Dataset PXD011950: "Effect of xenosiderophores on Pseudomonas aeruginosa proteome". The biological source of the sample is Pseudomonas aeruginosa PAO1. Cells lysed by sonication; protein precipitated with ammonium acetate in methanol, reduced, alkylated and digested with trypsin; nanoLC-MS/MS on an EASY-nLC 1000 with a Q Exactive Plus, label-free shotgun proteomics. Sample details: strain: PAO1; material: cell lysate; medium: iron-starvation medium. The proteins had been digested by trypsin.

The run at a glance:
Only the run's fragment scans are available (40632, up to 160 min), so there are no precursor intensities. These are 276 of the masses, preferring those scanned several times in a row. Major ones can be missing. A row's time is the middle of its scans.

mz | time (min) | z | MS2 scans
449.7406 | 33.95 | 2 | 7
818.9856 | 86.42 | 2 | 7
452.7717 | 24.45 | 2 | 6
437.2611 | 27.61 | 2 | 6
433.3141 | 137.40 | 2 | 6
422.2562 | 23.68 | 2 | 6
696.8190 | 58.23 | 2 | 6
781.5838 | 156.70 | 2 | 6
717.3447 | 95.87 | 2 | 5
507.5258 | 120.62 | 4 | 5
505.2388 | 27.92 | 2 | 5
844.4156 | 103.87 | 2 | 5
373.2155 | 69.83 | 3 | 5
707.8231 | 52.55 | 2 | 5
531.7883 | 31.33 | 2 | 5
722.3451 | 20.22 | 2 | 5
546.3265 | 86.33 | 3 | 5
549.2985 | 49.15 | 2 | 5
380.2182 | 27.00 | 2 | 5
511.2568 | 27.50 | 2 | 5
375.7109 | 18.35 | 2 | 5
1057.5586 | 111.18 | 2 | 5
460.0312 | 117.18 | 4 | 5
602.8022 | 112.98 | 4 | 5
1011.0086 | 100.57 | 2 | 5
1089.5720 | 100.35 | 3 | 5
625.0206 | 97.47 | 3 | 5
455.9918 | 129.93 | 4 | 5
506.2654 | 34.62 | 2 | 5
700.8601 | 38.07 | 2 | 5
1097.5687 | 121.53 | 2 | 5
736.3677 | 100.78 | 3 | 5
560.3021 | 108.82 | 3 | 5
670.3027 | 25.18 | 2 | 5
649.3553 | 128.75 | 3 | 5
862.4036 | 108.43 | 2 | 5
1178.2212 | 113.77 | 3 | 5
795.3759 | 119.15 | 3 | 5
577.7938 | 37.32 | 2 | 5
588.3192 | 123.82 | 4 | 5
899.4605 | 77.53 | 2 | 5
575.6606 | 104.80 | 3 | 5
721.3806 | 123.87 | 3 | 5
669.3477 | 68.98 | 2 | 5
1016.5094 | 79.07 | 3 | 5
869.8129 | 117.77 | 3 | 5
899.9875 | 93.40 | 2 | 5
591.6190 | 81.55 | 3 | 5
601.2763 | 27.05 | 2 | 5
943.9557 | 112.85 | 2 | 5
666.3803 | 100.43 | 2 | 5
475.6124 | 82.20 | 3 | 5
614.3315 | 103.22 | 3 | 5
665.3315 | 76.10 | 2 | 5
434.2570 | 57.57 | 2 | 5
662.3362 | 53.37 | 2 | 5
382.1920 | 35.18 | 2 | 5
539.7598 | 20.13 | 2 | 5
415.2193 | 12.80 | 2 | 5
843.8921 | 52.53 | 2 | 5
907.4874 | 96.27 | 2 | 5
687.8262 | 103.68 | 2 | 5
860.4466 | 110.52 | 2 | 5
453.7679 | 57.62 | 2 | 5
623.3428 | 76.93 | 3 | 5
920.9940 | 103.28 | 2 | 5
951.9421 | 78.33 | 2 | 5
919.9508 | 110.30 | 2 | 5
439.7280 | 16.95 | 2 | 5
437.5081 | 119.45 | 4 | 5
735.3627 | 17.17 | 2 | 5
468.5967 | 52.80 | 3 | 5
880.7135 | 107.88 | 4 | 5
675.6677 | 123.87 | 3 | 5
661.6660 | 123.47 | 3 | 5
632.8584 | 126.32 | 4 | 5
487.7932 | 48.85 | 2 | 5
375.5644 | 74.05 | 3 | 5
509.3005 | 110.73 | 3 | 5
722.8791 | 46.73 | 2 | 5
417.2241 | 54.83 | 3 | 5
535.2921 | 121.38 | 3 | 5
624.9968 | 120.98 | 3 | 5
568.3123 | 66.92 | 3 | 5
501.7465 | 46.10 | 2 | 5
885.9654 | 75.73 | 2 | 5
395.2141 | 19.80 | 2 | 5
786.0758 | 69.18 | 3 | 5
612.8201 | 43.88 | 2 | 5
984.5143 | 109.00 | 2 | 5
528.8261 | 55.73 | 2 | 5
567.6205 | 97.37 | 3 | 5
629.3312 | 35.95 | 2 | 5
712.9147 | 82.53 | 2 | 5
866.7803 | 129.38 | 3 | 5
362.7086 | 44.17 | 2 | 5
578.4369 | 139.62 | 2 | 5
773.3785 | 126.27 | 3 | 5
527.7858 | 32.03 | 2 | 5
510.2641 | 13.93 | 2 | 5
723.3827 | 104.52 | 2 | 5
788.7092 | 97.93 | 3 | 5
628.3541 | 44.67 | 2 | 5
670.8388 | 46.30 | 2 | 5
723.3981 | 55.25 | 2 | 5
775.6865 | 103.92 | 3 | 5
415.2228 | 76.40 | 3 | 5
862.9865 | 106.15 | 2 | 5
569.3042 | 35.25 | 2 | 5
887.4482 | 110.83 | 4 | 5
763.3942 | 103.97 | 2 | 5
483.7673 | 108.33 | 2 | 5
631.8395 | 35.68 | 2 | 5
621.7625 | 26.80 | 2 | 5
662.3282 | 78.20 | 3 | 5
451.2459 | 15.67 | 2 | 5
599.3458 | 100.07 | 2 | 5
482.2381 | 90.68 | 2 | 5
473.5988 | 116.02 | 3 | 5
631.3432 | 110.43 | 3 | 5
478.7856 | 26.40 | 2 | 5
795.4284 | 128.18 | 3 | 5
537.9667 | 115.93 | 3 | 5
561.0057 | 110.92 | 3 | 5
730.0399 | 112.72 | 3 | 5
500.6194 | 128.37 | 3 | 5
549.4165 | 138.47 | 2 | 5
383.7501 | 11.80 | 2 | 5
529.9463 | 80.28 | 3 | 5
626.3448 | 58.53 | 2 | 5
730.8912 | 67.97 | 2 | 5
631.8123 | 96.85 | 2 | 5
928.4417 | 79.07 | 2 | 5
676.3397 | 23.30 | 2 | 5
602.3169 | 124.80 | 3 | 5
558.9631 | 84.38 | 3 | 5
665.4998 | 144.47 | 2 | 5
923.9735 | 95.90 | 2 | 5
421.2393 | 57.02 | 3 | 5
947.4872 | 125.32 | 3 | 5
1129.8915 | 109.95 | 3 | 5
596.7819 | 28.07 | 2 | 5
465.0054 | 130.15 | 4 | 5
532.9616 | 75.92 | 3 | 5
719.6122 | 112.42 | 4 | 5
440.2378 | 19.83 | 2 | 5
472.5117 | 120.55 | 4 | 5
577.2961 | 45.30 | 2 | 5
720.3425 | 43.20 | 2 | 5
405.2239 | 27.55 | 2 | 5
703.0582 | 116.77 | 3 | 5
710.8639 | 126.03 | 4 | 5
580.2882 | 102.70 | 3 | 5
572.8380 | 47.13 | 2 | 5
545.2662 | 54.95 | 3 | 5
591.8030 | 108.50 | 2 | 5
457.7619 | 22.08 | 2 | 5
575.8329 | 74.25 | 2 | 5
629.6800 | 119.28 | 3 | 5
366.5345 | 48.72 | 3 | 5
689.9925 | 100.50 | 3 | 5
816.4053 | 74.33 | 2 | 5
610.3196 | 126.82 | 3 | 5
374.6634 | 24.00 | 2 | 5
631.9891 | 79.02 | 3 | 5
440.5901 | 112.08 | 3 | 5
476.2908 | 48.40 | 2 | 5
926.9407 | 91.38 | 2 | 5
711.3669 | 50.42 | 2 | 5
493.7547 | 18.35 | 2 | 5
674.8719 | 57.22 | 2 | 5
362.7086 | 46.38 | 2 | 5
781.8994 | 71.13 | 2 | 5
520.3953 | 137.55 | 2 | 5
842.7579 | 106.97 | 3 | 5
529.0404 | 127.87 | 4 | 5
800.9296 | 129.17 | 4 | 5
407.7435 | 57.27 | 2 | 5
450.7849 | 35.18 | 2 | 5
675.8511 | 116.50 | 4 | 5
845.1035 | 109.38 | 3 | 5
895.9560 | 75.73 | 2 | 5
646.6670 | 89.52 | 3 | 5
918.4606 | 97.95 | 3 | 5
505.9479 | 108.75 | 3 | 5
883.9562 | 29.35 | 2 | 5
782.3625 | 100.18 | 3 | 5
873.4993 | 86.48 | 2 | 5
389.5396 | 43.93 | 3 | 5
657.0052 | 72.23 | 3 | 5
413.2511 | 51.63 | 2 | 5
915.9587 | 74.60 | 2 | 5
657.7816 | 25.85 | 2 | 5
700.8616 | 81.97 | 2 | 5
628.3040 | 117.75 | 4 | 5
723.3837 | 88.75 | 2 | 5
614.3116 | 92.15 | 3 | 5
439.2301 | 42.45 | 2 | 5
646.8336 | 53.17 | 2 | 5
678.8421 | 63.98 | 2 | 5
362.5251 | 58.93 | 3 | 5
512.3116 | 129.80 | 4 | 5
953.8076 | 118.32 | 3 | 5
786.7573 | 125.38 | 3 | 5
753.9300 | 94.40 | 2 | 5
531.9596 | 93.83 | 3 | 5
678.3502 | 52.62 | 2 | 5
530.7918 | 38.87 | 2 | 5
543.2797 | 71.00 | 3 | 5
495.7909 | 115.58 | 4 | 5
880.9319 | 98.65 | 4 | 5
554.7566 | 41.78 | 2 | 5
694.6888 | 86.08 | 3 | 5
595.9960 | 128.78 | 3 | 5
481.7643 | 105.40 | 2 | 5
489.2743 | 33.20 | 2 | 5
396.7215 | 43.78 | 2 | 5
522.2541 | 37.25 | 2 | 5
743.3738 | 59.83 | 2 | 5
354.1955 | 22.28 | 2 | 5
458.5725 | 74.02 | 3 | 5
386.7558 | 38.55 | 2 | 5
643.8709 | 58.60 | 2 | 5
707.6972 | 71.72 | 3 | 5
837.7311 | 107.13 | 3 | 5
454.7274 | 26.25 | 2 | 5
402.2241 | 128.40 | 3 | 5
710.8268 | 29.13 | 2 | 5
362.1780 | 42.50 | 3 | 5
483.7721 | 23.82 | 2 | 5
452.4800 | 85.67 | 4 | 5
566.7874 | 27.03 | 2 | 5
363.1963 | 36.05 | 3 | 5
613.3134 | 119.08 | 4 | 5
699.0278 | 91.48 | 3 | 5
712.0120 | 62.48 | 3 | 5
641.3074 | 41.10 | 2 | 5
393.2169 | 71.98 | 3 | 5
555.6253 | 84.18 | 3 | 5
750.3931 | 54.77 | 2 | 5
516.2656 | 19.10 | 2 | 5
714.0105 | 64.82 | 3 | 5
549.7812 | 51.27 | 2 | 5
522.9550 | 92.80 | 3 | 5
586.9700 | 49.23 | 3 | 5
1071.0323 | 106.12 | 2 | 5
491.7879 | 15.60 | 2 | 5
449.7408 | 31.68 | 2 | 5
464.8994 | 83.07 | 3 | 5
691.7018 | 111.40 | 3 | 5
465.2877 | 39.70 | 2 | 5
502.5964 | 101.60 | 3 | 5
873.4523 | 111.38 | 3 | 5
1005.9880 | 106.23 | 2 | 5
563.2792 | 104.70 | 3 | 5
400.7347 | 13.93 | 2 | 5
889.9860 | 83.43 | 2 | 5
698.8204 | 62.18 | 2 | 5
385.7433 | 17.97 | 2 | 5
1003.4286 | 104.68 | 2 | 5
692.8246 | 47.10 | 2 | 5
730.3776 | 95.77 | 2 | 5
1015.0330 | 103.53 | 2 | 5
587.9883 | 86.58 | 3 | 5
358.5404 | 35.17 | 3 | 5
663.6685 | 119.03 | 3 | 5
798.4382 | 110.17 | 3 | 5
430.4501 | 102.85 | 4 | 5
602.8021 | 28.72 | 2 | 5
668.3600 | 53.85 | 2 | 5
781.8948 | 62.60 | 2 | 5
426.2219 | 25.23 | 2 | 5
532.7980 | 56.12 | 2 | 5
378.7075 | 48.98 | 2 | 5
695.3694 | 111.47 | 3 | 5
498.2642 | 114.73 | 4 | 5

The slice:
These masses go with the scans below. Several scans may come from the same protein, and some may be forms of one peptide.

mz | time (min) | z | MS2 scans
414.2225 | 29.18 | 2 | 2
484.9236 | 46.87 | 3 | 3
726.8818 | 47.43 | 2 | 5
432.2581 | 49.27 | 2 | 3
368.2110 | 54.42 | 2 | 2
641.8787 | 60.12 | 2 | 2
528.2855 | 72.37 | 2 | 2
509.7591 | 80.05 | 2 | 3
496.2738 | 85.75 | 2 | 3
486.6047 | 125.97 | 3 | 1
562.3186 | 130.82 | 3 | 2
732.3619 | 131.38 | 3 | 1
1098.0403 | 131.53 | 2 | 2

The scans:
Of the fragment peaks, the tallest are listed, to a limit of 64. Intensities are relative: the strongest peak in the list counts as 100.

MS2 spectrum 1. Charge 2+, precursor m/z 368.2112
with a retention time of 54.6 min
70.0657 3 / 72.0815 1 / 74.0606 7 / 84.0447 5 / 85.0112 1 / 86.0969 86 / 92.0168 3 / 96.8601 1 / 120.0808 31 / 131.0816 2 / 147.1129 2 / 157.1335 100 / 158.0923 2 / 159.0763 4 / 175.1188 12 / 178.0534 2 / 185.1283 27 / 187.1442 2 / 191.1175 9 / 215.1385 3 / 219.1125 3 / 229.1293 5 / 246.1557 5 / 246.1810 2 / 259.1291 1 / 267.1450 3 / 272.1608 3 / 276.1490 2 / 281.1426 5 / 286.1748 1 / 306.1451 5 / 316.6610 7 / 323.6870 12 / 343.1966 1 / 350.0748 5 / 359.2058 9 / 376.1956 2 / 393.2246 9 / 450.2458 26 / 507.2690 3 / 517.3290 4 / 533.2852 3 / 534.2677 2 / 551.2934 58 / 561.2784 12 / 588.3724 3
Rank 1: ALTGFAR (99%)
Ions assigned:
a2: 157.1335
imm L/I: 86.0969
y5: 551.2934
imm F: 120.0808
b2: 185.1283
y4: 450.2458
y6-H2O++: 323.6870
y1: 175.1188
internal FA-CO: 191.1175
y3: 393.2246
p-H2O++: 359.2058
imm T: 74.0606
y2-NH3: 229.1293
internal TGF: 306.1451
y2: 246.1557
internal TG: 159.0763
internal LTG: 272.1608
internal FA: 219.1125
y5-H2O++: 267.1450
internal LT: 215.1385
y5-H2O: 533.2852
internal LT-CO: 187.1442
y1-NH3: 158.0923
y5++: 276.1490
y5-NH3: 534.2677
internal TG-CO: 131.0816
y3-NH3: 376.1956
b3: 286.1748
b4: 343.1966

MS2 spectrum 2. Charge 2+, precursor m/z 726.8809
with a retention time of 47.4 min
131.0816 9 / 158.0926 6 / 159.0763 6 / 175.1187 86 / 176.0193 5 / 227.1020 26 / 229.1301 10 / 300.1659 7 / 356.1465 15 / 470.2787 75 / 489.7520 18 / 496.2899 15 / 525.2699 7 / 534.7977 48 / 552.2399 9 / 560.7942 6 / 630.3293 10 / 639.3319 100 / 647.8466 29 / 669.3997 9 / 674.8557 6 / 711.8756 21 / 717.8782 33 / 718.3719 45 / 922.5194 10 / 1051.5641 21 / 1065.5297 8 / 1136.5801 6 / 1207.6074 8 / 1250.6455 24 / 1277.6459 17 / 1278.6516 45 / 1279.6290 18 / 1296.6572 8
Rank 1: SAPEEGRGPALAAAR (99%)
Ions assigned:
y13-NH3++: 639.3319
y1: 175.1187
y10++: 470.2787
y11++: 534.7977
b14: 1278.6516
p-NH3++: 718.3719
p-H2O++: 717.8782
y13++: 647.8466
internal PE: 227.1020
a14: 1250.6455
y11-NH3: 1051.5641
y13-NH3: 1277.6459
internal PEE: 356.1465
y2-NH3: 229.1301
y10-NH3: 922.5194
y7: 669.3997
a2: 131.0816
b11: 1065.5297
b13: 1207.6074
y3-NH3: 300.1659
b12: 1136.5801
y1-NH3: 158.0926
y14-NH3++: 674.8557
b2: 159.0763

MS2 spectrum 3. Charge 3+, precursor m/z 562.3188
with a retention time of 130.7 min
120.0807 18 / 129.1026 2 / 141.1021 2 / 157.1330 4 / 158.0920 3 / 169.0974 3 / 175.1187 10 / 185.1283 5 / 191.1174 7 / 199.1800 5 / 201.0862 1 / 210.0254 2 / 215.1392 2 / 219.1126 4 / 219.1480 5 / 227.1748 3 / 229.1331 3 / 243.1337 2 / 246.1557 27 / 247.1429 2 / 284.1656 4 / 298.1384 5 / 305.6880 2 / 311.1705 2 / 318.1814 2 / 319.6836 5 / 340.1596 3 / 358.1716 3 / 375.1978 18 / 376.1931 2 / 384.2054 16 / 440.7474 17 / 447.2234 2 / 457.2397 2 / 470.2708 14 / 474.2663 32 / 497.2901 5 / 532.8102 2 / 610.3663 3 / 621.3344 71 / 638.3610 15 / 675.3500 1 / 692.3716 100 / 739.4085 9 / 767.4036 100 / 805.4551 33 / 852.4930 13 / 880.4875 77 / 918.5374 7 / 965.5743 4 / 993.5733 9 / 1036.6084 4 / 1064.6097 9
Rank 1: ARLEPAELLAFVEAR (99%)
Ions assigned:
b7: 767.4036
y6: 692.3716
b8: 880.4875
y5: 621.3344
y7: 805.4551
y4: 474.2663
y2: 246.1557
y3: 375.1978
imm F: 120.0807
b8++: 440.7474
b7++: 384.2054
b6: 638.3610
b4: 470.2708
a8: 852.4930
y1: 175.1187
b10: 1064.6097
a7: 739.4085
b9: 993.5733
internal AF-CO: 191.1174
y8: 918.5374
internal EPA: 298.1384
b9++: 497.2901
internal LA: 185.1283
b6++: 319.6836
internal FV-CO: 219.1480
internal LL-CO: 199.1800
b5++: 284.1656
internal LA-CO: 157.1330
a9: 965.5743
internal AF: 219.1126
a10: 1036.6084
y1-NH3: 158.0920
a6: 610.3663
internal PA: 169.0974
internal LL: 227.1748
y3-NH3: 358.1716
internal LE: 243.1337
y5++: 311.1705
internal FV: 247.1429
internal AFVE: 447.2234
internal PA-CO: 141.1021
internal AFV: 318.1814
b10++: 532.8102
y4-NH3: 457.2397
internal LE-CO: 215.1392
internal AE: 201.0862
y6-NH3: 675.3500

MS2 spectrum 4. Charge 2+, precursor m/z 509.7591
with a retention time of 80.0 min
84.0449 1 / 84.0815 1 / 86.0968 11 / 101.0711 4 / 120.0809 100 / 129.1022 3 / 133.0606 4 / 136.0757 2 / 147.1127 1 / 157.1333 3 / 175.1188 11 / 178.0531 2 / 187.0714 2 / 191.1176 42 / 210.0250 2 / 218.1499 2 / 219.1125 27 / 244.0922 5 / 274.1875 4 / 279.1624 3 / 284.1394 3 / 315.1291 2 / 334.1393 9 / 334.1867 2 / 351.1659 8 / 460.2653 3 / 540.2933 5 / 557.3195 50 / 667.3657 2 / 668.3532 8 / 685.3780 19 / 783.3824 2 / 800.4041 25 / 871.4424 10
Rank 1: FADQPWVR (99%)
Ions assigned:
imm F: 120.0809
y4: 557.3195
a2: 191.1176
b2: 219.1125
y6: 800.4041
y5: 685.3780
y1: 175.1188
y7: 871.4424
b3: 334.1393
y5-NH3: 668.3532
y4-NH3: 540.2933
internal DQ: 244.0922
y2: 274.1875
imm Q: 101.0711
internal PW: 284.1394
y3: 460.2653
y4++: 279.1624
y6-NH3: 783.3824
internal ADQ: 315.1291
internal AD: 187.0714
imm Q-NH3: 84.0449

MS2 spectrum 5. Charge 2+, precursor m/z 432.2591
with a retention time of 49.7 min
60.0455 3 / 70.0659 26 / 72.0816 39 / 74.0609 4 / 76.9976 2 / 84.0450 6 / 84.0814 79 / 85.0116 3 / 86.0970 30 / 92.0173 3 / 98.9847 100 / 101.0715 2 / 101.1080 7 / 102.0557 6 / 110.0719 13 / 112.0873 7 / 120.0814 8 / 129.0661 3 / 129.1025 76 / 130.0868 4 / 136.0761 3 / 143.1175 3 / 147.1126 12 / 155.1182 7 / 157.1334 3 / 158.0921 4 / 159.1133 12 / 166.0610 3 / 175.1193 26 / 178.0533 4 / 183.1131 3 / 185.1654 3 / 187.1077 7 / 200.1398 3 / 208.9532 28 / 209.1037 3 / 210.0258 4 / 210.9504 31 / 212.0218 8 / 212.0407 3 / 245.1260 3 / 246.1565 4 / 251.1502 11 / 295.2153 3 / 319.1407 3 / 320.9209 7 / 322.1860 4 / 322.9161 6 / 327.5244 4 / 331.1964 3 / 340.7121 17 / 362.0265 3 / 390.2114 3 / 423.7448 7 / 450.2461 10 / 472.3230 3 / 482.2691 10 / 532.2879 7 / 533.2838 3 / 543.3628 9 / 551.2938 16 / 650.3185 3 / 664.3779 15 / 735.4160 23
Compared with scan 1, the neutral mass is about 128.10 Da heavier. The peaks in common include scan 1's y1, y2, y4 and y5.
Rank 1: KALTGFAR (99%)
Ions assigned:
imm K-NH3: 84.0814
imm L/I: 86.0970
y1: 175.1193
y7: 735.4160
y5: 551.2938
y6: 664.3779
y4: 450.2461
imm F: 120.0814
a1: 101.1080
p-NH3++: 423.7448
imm R-NH3: 112.0873
imm T: 74.0609
y1-NH3: 158.0921
y2: 246.1565
b3-H2O: 295.2153
b2-NH3: 183.1131
b2: 200.1398
y5-H2O: 533.2838

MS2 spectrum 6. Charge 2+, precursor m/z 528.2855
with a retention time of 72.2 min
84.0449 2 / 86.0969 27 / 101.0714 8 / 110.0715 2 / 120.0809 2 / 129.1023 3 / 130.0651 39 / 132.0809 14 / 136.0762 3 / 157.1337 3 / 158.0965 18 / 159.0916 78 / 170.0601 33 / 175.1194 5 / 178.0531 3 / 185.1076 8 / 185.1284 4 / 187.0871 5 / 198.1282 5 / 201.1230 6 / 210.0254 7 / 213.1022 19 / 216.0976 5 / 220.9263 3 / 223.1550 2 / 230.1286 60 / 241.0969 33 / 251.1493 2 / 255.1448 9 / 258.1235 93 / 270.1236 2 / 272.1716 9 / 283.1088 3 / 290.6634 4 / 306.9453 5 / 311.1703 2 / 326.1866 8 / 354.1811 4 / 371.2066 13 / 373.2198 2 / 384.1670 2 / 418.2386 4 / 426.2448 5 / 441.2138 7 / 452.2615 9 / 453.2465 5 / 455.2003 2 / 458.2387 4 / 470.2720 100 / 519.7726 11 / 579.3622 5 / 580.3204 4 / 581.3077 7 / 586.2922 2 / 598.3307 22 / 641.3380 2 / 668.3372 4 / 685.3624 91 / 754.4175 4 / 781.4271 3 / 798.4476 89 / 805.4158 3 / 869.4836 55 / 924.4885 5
Rank 1: WALSQPTPR (99%)
Ions assigned:
y4: 470.2720
b2: 258.1235
y6: 685.3624
y7: 798.4476
imm W: 159.0916
a2: 230.1286
y8: 869.4836
imm L/I: 86.0969
y5: 598.3307
b3: 371.2066
p-NH3++: 519.7726
y2-NH3: 255.1448
y4-H2O: 452.2615
y2: 272.1716
imm Q: 101.0714
y5-NH3: 581.3077
internal LS: 201.1230
y1: 175.1194
y8-H2O++: 426.2448
y4-NH3: 453.2465
internal SQ: 216.0976
y5-H2O: 580.3204
y5-H2O++: 290.6634
internal AL: 185.1284
y6-NH3: 668.3372
b4: 458.2387
internal AL-CO: 157.1337
y7-NH3: 781.4271
b5: 586.2922
y3: 373.2198
imm Q-NH3: 84.0449

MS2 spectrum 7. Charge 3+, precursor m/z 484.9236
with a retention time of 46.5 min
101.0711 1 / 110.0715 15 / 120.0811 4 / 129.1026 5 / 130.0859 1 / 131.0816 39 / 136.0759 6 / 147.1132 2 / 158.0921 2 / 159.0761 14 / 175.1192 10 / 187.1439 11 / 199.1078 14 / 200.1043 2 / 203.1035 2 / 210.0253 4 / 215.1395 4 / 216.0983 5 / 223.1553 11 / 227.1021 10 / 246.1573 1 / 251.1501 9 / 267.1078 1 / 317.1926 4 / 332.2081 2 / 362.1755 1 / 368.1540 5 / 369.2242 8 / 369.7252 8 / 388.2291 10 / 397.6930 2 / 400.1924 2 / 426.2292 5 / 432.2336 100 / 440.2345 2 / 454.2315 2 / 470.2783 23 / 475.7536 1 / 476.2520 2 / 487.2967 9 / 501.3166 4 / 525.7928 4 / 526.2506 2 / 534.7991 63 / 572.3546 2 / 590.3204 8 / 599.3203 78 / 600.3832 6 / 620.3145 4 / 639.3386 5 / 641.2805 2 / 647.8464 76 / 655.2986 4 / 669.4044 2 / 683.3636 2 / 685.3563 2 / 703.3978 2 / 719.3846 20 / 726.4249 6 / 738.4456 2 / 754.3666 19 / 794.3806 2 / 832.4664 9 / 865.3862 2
The same neutral mass as scan 2, at another charge. Recurring here: scan 2's b2, y1, y7, y10++, y11++ and y13++.
Rank 1: SAPEEGRGPALAAAR (99%)
Ions assigned:
y13+++: 432.2336
y12++: 599.3203
y13++: 647.8464
y11++: 534.7991
a2: 131.0816
y10++: 470.2783
internal PE-CO: 199.1078
b2: 159.0761
y4: 388.2291
internal PE: 227.1021
y1: 175.1192
y12-H2O++: 590.3204
y8: 726.4249
y13-NH3++: 639.3386
y3: 317.1926
y5: 501.3166
y11-H2O++: 525.7928
y1-NH3: 158.0921
y6: 572.3546
y7: 669.4044
y14++: 683.3636
internal EGRG: 400.1924
y2: 246.1573

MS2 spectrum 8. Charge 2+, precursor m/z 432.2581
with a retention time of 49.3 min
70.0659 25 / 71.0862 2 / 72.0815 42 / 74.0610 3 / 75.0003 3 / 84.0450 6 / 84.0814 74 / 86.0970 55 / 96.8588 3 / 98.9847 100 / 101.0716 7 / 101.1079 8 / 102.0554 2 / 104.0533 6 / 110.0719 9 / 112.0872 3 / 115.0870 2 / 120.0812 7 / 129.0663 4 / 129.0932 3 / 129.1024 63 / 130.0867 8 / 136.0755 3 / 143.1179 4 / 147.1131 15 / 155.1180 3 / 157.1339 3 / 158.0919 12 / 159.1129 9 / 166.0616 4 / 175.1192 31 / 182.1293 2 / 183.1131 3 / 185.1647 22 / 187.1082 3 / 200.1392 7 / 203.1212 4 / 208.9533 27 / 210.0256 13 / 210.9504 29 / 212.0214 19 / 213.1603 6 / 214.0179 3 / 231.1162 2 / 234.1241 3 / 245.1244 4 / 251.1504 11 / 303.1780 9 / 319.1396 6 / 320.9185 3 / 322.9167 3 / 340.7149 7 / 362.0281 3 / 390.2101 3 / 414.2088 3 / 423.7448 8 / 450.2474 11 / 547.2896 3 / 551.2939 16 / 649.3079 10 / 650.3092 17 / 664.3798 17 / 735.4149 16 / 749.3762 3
Same precursor as scan 5 and at about the same time. Shared peaks include that scan's b2, y1, y4, y5, y6 and y7.
Rank 1: KALTGFAR (99%)
Ions assigned:
imm K-NH3: 84.0814
imm L/I: 86.0970
y1: 175.1192
y6: 664.3798
y5: 551.2939
y7: 735.4149
y1-NH3: 158.0919
y4: 450.2474
p-NH3++: 423.7448
a1: 101.1079
imm F: 120.0812
b2: 200.1392
b2-NH3: 183.1131
imm R-NH3: 112.0872
imm T: 74.0610
b2-H2O: 182.1293

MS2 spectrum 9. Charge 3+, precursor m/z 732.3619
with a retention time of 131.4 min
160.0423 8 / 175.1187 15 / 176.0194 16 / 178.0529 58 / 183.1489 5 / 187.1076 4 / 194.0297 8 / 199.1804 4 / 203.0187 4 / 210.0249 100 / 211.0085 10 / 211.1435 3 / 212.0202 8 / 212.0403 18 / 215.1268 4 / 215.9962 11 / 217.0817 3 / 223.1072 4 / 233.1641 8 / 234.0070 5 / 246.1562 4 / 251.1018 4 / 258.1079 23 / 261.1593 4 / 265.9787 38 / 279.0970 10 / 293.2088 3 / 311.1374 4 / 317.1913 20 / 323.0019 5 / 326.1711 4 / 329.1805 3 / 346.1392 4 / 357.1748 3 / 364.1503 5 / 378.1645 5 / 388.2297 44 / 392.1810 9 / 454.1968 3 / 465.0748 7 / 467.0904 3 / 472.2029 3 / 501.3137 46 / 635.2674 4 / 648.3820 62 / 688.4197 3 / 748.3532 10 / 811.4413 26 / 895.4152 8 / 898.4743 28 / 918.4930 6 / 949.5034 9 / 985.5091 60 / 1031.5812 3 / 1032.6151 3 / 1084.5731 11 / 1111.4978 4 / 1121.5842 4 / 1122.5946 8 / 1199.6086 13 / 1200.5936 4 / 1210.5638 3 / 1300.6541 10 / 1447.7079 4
Rank 1: GAEVDYLFTDVSSYFLAAAR (99%)
Ions assigned:
y6: 648.3820
y9: 985.5091
y5: 501.3137
y4: 388.2297
y8: 898.4743
y7: 811.4413
b3: 258.1079
y3: 317.1913
y1: 175.1187
y11: 1199.6086
y10: 1084.5731
b7: 748.3532
internal DY: 279.0970
y12: 1300.6541
internal DYL: 392.1810
internal LF-CO: 233.1641
b8: 895.4152
internal VDY: 378.1645
internal FTD: 364.1503
internal SY: 251.1018
internal VS: 187.1076
y2: 246.1562
y13: 1447.7079
internal FTD-H2O: 346.1392
internal YF: 311.1374
b6: 635.2674
internal LF: 261.1593
internal SY-CO: 223.1072
b10: 1111.4978
internal TD: 217.0817
a4: 329.1805
b5: 472.2029
b5-H2O: 454.1968
b4: 357.1748
b11: 1210.5638

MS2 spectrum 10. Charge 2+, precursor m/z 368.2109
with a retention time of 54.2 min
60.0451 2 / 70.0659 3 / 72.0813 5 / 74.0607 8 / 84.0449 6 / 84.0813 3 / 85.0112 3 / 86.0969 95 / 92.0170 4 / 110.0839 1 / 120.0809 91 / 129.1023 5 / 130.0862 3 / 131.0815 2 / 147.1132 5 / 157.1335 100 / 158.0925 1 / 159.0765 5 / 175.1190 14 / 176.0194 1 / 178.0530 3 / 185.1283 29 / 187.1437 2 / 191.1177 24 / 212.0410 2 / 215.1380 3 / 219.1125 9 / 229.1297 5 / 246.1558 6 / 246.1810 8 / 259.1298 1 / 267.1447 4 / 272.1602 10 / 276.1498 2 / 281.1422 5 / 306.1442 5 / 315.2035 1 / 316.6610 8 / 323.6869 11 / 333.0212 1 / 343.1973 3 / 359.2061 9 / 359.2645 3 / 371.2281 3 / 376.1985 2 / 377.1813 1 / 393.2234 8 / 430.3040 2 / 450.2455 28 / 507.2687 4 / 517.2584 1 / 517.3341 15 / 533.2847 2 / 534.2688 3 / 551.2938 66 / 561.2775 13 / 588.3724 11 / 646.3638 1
The same precursor as scan 1 and at about the same time. Recurring here: scan 1's b2, b4, y1, y2, y3, y4, y5 and y5++.
Rank 1: ALTGFAR (99%)
Ions assigned:
a2: 157.1335
imm L/I: 86.0969
imm F: 120.0809
y5: 551.2938
b2: 185.1283
y4: 450.2455
internal FA-CO: 191.1177
y1: 175.1190
y6-H2O++: 323.6869
internal LTG: 272.1602
internal FA: 219.1125
p-H2O++: 359.2061
imm T: 74.0607
y3: 393.2234
y2: 246.1558
internal TG: 159.0765
y2-NH3: 229.1297
internal TGF: 306.1442
y5-H2O++: 267.1447
b4: 343.1973
internal LT: 215.1380
y5-NH3: 534.2688
y5++: 276.1498
y3-NH3: 376.1985
internal LT-CO: 187.1437
internal TG-CO: 131.0815
y5-H2O: 533.2847
internal TGFA: 377.1813
y6-H2O: 646.3638
y1-NH3: 158.0925
a4: 315.2035

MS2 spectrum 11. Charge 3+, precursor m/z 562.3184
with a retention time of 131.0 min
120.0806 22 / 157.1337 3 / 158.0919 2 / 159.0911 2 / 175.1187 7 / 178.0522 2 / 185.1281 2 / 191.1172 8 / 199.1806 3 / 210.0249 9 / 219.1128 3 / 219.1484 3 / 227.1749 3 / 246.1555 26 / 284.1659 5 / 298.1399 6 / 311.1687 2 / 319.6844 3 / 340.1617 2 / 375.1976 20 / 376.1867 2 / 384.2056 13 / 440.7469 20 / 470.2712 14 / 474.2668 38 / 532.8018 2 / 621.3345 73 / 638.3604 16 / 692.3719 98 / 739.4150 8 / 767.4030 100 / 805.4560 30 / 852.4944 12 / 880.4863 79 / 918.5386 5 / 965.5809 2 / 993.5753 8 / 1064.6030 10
Same precursor as scan 3 and at about the same time. Recurring here: that scan's y2, y3, y4, y5, y5++, y6, y7 and y8.
Rank 1: ARLEPAELLAFVEAR (99%)
Ions assigned:
b7: 767.4030
y6: 692.3719
b8: 880.4863
y5: 621.3345
y4: 474.2668
y7: 805.4560
y2: 246.1555
imm F: 120.0806
b8++: 440.7469
y3: 375.1976
b6: 638.3604
b4: 470.2712
b7++: 384.2056
a8: 852.4944
b10: 1064.6030
b9: 993.5753
internal AF-CO: 191.1172
y1: 175.1187
internal EPA: 298.1399
b5++: 284.1659
y8: 918.5386
internal LL: 227.1749
internal LL-CO: 199.1806
internal LA-CO: 157.1337
b6++: 319.6844
internal AF: 219.1128
a9: 965.5809
internal LA: 185.1281
b10++: 532.8018
internal FVE: 376.1867
y1-NH3: 158.0919
y5++: 311.1687

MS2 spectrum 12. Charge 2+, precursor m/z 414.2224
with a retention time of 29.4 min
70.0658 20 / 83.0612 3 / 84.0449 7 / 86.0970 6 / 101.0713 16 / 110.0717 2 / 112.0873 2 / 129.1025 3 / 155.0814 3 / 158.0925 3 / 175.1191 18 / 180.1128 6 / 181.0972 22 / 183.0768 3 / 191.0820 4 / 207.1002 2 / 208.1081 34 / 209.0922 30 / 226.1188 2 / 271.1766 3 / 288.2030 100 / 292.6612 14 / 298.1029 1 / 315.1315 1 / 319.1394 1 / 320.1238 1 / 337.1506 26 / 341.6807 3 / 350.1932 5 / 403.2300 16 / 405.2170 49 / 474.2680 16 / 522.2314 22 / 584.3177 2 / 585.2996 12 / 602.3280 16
Rank 1: QPQADLR (99%)
Ions assigned:
y2: 288.2030
p-H2O++: 405.2170
b2-H2O: 208.1081
b2-NH3: 209.0922
b3-NH3: 337.1506
b5-H2O: 522.2314
imm P: 70.0658
y1: 175.1191
y4: 474.2680
y3: 403.2300
y5: 602.3280
a1: 101.0713
y5-H2O++: 292.6612
y5-NH3: 585.2996
imm Q-NH3: 84.0449
imm L/I: 86.0970
y6++: 350.1932
y2-NH3: 271.1766
y1-NH3: 158.0925
y6-NH3++: 341.6807
b2: 226.1188
imm R-NH3: 112.0873
y5-H2O: 584.3177
internal QAD: 315.1315

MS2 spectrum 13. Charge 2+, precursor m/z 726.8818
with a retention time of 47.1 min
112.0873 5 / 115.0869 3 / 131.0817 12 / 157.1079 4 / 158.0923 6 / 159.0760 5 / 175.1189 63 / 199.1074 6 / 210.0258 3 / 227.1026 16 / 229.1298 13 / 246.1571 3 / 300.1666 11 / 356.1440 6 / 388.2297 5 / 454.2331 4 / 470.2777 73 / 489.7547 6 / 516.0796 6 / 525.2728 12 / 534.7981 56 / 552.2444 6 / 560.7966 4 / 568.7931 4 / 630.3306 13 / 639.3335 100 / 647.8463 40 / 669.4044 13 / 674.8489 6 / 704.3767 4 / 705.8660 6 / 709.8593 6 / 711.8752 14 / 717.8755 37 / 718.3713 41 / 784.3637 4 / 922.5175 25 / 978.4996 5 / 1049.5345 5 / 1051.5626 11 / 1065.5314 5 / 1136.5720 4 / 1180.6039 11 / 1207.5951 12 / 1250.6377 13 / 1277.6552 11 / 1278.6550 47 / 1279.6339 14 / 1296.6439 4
Same neutral mass as scan 7, in a different charge state. Recurring here: that scan's b2, y1, y2, y4, y7, y10++, y11++ and y13++.
Rank 1: SAPEEGRGPALAAAR (99%)
Ions assigned:
y13-NH3++: 639.3335
y10++: 470.2777
y1: 175.1189
y11++: 534.7981
b14: 1278.6550
p-NH3++: 718.3713
y13++: 647.8463
p-H2O++: 717.8755
y10-NH3: 922.5175
internal PE: 227.1026
y7: 669.4044
y2-NH3: 229.1298
a2: 131.0817
b13: 1207.5951
y12-NH3: 1180.6039
y11-NH3: 1051.5626
y3-NH3: 300.1666
y13-NH3: 1277.6552
y14-NH3++: 674.8489
internal PE-CO: 199.1074
y1-NH3: 158.0923
internal PEE: 356.1440
b11: 1065.5314
y4: 388.2297
imm R-NH3: 112.0873
b2: 159.0760
b12: 1136.5720
b12++: 568.7931
b8: 784.3637
y1-H2O: 157.1079
y2: 246.1571

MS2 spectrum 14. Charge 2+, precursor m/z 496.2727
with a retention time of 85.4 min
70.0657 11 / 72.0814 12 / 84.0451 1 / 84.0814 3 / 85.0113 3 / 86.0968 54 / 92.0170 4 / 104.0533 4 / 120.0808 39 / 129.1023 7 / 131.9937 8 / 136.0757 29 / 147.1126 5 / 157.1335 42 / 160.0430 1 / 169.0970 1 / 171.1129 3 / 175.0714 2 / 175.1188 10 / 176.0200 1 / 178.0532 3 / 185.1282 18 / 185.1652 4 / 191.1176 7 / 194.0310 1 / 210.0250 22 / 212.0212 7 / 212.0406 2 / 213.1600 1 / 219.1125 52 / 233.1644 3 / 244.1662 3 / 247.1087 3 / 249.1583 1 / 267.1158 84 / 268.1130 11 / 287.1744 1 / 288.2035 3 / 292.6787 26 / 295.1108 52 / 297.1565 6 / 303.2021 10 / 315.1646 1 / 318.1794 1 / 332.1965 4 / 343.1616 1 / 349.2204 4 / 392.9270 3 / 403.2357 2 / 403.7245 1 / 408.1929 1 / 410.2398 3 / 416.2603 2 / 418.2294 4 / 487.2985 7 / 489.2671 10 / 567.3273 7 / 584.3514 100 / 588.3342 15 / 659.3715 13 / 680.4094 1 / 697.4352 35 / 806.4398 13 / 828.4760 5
Rank 1: YMLPAQLR (99%)
Ions assigned:
y5: 584.3514
a2: 267.1158
imm L/I: 86.0968
b2: 295.1108
y6: 697.4352
imm Y: 136.0757
y5++: 292.6787
imm P: 70.0657
y1: 175.1188
y4: 487.2985
y5-NH3: 567.3273
internal PAQ: 297.1565
y7: 828.4760
y6++: 349.2204
imm M: 104.0533
y2: 288.2035
internal LPAQ: 410.2398
y3: 416.2603
b3: 408.1929
imm Q-NH3: 84.0451
y6-NH3: 680.4094
internal PA: 169.0970

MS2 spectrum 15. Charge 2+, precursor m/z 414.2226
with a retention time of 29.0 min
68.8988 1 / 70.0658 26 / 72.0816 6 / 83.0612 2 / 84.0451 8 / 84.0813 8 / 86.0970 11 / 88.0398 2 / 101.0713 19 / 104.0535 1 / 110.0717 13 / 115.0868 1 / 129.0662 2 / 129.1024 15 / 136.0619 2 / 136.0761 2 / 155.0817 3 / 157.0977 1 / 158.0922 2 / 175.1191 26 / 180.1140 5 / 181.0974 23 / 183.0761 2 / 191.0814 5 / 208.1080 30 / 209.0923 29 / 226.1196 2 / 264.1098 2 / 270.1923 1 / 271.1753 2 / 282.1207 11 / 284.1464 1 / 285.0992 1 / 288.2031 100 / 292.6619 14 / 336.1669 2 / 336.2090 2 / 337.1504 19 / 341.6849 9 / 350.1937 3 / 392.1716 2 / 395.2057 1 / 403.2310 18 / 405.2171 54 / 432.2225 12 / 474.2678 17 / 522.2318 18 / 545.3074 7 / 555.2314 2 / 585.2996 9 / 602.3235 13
Same precursor as scan 12 and at about the same time. Recurring here: that scan's b2, y1, y2, y3, y4, y5 and y6++.
Rank 1: QPQADLR (99%)
Ions assigned:
y2: 288.2031
p-H2O++: 405.2171
b2-H2O: 208.1080
b2-NH3: 209.0923
y1: 175.1191
imm P: 70.0658
b3-NH3: 337.1504
a1: 101.0713
b5-H2O: 522.2318
y3: 403.2310
y4: 474.2678
y5-H2O++: 292.6619
y5: 602.3235
imm L/I: 86.0970
y5-NH3: 585.2996
imm Q-NH3: 84.0451
y6++: 350.1937
b2: 226.1196
y1-NH3: 158.0922
y2-NH3: 271.1753
b3-H2O: 336.1669
imm D: 88.0398
y2-H2O: 270.1923

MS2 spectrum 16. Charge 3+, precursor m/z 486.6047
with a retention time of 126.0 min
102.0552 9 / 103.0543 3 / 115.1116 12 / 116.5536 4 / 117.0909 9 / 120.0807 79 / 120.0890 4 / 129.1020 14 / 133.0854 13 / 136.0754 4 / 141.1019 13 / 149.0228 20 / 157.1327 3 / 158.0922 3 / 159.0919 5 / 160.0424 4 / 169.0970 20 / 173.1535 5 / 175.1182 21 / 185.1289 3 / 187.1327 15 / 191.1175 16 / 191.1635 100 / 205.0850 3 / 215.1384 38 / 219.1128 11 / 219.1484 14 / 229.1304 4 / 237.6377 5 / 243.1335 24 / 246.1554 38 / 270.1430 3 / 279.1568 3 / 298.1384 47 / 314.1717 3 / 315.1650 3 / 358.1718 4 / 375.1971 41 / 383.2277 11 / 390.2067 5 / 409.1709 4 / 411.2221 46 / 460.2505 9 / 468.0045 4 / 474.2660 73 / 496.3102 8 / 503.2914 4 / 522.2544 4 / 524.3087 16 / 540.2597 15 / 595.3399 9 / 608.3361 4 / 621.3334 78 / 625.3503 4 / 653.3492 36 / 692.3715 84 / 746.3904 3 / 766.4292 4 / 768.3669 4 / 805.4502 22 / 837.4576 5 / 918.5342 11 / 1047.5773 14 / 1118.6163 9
Compared with scan 11, this peptide measures about 227.14 Da lighter. Shared peaks include that scan's y1, y2, y3, y4, y5, y6, y7 and y8. Shifted by that mass: scan 11's b4 to 243.1335 (b2 here), b6 to 411.2221 (b4 here), b7 to 540.2597 (b5 here), b8 to 653.3492 (b6 here), b9 to 766.4292 (b7 here).
Rank 1: LEPAELLAFVEAR (99%)
Ions assigned:
y6: 692.3715
imm F: 120.0807
y5: 621.3334
y4: 474.2660
internal EPA: 298.1384
b4: 411.2221
y3: 375.1971
a2: 215.1384
y2: 246.1554
b6: 653.3492
b2: 243.1335
y7: 805.4502
y1: 175.1182
internal PA: 169.0970
internal AF-CO: 191.1175
internal PAELL: 524.3087
b5: 540.2597
y9: 1047.5773
internal PA-CO: 141.1019
y8: 918.5342
a4: 383.2277
internal AF: 219.1128
y10: 1118.6163
imm E: 102.0552
internal PAELLA: 595.3399
b8: 837.4576
y4++: 237.6377
a6: 625.3503
b7: 766.4292
b5-H2O: 522.2544
y2-NH3: 229.1304
y11++: 608.3361
y3-NH3: 358.1718
y1-NH3: 158.0922
internal LA: 185.1289
internal LA-CO: 157.1327
internal AEL: 314.1717

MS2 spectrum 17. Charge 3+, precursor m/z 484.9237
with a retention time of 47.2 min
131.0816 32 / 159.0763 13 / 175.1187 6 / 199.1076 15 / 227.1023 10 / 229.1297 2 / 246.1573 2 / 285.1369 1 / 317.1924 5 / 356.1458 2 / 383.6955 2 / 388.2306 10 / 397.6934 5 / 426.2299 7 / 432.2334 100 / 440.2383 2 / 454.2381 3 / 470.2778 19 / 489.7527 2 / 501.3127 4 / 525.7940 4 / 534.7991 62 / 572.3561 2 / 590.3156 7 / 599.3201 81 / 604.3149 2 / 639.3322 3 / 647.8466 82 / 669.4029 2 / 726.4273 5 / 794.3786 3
Same neutral mass as scan 13, in a different charge state and at about the same time. The peaks in common include that scan's b2, y1, y2, y4, y7, y10++, y11++ and y13++.
Rank 1: SAPEEGRGPALAAAR (99%)
Ions assigned:
y13+++: 432.2334
y13++: 647.8466
y12++: 599.3201
y11++: 534.7991
a2: 131.0816
y10++: 470.2778
internal PE-CO: 199.1076
b2: 159.0763
internal PE: 227.1023
y4: 388.2306
y12-H2O++: 590.3156
y1: 175.1187
y8: 726.4273
y3: 317.1924
y5: 501.3127
y11-H2O++: 525.7940
y13-NH3++: 639.3322
internal PEE: 356.1458
y2-NH3: 229.1297
y7: 669.4029
y2: 246.1573
y6: 572.3561

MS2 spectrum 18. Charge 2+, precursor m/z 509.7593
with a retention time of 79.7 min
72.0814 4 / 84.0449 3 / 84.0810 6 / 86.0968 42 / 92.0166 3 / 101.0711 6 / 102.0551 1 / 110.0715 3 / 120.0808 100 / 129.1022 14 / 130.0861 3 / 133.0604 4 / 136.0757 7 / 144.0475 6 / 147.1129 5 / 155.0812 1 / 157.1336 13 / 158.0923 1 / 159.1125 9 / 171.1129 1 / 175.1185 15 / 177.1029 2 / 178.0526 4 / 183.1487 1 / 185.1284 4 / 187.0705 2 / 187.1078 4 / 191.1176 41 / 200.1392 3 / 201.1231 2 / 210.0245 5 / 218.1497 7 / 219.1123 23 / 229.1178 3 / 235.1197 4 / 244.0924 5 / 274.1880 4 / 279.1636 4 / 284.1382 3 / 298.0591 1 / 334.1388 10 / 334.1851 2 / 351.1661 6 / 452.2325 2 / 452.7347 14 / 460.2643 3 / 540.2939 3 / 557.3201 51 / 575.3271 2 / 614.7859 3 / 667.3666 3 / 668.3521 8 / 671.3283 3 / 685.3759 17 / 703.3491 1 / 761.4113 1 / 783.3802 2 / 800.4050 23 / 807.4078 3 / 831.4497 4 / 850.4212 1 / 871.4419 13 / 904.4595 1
Same precursor as scan 4 and at about the same time. Shared peaks include scan 4's y1, y2, y3, y4, y4++, y5, y6 and y7.
Rank 1: FADQPWVR (99%)
Ions assigned:
imm F: 120.0808
y4: 557.3201
a2: 191.1176
y6: 800.4050
b2: 219.1123
y5: 685.3759
y1: 175.1185
y7: 871.4419
b3: 334.1388
y5-NH3: 668.3521
imm Q: 101.0711
internal DQ: 244.0924
y4++: 279.1636
imm V: 72.0814
y2: 274.1880
y4-NH3: 540.2939
internal PW: 284.1382
y3: 460.2643
imm Q-NH3: 84.0449
y6-NH3: 783.3802
internal AD: 187.0705
y1-NH3: 158.0923

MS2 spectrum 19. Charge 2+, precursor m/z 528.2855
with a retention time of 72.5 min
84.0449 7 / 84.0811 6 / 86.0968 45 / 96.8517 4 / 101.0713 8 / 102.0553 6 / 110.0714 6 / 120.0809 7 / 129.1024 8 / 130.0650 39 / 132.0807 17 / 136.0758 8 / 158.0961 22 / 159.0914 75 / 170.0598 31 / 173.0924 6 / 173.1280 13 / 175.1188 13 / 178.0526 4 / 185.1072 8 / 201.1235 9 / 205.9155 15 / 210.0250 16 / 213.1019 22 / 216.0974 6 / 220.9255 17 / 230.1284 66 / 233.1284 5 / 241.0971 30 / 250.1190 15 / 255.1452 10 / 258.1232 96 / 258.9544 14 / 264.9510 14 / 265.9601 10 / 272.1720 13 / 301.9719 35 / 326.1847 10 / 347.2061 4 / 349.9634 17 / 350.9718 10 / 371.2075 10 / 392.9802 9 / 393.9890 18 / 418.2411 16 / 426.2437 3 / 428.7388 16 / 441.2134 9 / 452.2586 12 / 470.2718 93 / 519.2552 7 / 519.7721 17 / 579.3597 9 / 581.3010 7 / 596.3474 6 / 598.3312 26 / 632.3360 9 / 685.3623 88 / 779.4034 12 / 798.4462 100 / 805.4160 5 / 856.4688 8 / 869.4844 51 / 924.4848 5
Same precursor as scan 6 and at about the same time. Shared peaks include scan 6's b3, y1, y2, y4, y5, y6, y7 and y8.
Rank 1: WALSQPTPR (99%)
Ions assigned:
y7: 798.4462
b2: 258.1232
y4: 470.2718
y6: 685.3623
imm W: 159.0914
a2: 230.1284
y8: 869.4844
imm L/I: 86.0968
y5: 598.3312
p-NH3++: 519.7721
y1: 175.1188
internal LS-CO: 173.1280
y2: 272.1720
y4-H2O: 452.2586
b3: 371.2075
y2-NH3: 255.1452
internal LS: 201.1235
imm Q: 101.0713
imm Q-NH3: 84.0449
y5-NH3: 581.3010
internal SQ: 216.0974
y8-H2O++: 426.2437

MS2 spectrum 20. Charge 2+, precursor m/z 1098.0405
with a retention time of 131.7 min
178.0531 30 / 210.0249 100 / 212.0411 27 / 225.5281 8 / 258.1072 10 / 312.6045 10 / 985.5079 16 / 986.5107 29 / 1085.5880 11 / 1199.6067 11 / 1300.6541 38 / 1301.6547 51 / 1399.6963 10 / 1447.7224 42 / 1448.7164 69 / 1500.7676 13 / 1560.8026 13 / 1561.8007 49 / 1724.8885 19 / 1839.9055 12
Same neutral mass as scan 9, at another charge and at about the same time. Shared peaks include scan 9's b3, y9, y11, y12 and y13.
Rank 1: GAEVDYLFTDVSSYFLAAAR (90%)
Ions assigned:
y13 isotope: 1448.7164
y12 isotope: 1301.6547
y13: 1447.7224
y12: 1300.6541
y9: 985.5079
y14: 1560.8026
y11: 1199.6067
b3: 258.1072

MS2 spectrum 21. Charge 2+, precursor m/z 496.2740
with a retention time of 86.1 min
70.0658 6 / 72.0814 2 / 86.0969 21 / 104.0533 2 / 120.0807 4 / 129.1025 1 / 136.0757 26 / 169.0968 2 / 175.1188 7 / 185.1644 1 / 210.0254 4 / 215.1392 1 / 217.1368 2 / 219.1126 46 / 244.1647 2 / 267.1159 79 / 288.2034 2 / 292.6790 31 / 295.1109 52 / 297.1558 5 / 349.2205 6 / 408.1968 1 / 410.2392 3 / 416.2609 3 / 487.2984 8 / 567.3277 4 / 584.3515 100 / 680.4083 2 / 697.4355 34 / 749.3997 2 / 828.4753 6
The same precursor as scan 14. Shared peaks include that scan's y2, y3, y4, y5, y5++, y6, y6++ and y7.
Rank 1: YMLPAQLR (99%)
Ions assigned:
y5: 584.3515
a2: 267.1159
b2: 295.1109
y6: 697.4355
y5++: 292.6790
imm Y: 136.0757
imm L/I: 86.0969
y4: 487.2984
y1: 175.1188
imm P: 70.0658
y6++: 349.2205
y7: 828.4753
internal PAQ: 297.1558
y5-NH3: 567.3277
y3: 416.2609
internal LPAQ: 410.2392
imm M: 104.0533
y2: 288.2034
internal PA: 169.0968
y6-NH3: 680.4083
b3: 408.1968

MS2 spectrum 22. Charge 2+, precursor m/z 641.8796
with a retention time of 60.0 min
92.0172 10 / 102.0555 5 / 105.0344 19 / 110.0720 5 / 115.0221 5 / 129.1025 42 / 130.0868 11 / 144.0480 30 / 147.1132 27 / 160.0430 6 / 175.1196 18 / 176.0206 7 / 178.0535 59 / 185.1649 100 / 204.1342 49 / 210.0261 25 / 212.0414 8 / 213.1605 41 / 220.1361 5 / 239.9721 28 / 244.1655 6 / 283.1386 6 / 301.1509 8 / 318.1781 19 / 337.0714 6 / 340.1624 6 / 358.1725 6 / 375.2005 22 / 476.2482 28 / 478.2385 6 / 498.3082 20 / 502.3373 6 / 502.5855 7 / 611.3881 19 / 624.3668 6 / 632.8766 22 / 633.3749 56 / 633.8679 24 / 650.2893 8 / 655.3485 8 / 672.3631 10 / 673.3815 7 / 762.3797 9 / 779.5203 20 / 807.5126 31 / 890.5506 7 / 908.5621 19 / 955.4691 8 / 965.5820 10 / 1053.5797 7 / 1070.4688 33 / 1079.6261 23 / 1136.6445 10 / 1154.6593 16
Rank 1: VLERLPVTGNGK (99%)
Ions assigned:
a2: 185.1649
y2: 204.1342
y1-H2O: 129.1025
b2: 213.1605
b7: 807.5126
y5: 476.2482
y1: 147.1132
b10: 1079.6261
y4: 375.2005
p-H2O++: 632.8766
b4: 498.3082
a7: 779.5203
b5: 611.3881
y3: 318.1781
b8: 908.5621
y1-NH3: 130.0868
y7: 672.3631
b9: 965.5820
b11: 1136.6445
y3-NH3: 301.1509
y7-NH3: 655.3485
b8-H2O: 890.5506
y10-NH3: 1053.5797
y4-NH3: 358.1725
imm E: 102.0555

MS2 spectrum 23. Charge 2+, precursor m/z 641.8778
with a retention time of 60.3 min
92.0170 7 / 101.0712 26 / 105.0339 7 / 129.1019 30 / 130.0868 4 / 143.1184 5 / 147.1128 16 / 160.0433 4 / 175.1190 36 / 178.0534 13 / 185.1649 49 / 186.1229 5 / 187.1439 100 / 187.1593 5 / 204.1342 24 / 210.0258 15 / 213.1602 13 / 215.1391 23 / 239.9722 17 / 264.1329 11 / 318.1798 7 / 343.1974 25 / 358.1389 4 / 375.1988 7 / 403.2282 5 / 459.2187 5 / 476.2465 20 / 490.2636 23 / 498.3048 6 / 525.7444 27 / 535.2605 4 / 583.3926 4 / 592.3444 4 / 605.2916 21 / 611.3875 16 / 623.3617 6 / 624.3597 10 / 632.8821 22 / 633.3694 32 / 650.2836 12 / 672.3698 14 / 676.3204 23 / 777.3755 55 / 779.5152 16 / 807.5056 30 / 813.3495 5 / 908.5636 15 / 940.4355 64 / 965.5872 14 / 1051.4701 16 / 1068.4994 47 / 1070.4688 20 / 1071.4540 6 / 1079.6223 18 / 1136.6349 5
Same precursor as scan 22 and at about the same time. Shared peaks include scan 22's b10, b11, y1, y2, y3, y4, y5 and y7.
Rank 1: VLERLPVTGNGK (99%)
Ions assigned:
a2: 185.1649
p-NH3++: 633.3694
b7: 807.5056
y1-H2O: 129.1019
y2: 204.1342
y5: 476.2465
b10: 1079.6223
y1: 147.1128
a7: 779.5152
b5: 611.3875
b8: 908.5636
y7: 672.3698
b9: 965.5872
b2: 213.1602
y3: 318.1798
y4: 375.1988
b4: 498.3048
y2-H2O: 186.1229
b11: 1136.6349
y5-NH3: 459.2187
a5: 583.3926
y11++: 592.3444
y1-NH3: 130.0868

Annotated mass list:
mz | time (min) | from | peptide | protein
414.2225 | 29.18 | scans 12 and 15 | QPQADLR | pchF
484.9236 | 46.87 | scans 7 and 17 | SAPEEGRGPALAAAR | pchF
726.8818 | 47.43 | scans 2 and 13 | SAPEEGRGPALAAAR | pchF
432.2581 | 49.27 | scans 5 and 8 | KALTGFAR | pchF
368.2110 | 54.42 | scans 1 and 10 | ALTGFAR | pchF
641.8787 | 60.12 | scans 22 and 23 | VLERLPVTGNGK | pchF
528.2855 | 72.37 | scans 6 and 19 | WALSQPTPR | pchF
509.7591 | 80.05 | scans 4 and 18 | FADQPWVR | pchF
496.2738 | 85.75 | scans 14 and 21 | YMLPAQLR | pchF
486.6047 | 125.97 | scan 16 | LEPAELLAFVEAR | pchF
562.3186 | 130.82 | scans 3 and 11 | ARLEPAELLAFVEAR | pchF
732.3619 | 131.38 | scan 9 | GAEVDYLFTDVSSYFLAAAR | pchF
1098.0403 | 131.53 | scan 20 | GAEVDYLFTDVSSYFLAAAR | pchF

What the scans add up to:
- Scans 1, 2, 3, 4, 5, 6, 7, 8, 9, 10, 11, 12, 13, 14, 15, 16, 17, 18, 19, 20, 21, 22 and 23: 11 peptides of Pyochelin synthetase PchF (pchF, Q9HWG4). These scans cover residues 1186-1205, 1208-1215, 1346-1360, 1364-1383, 1387-1401, 1470-1478 and 1486-1500 of its 1809 residues.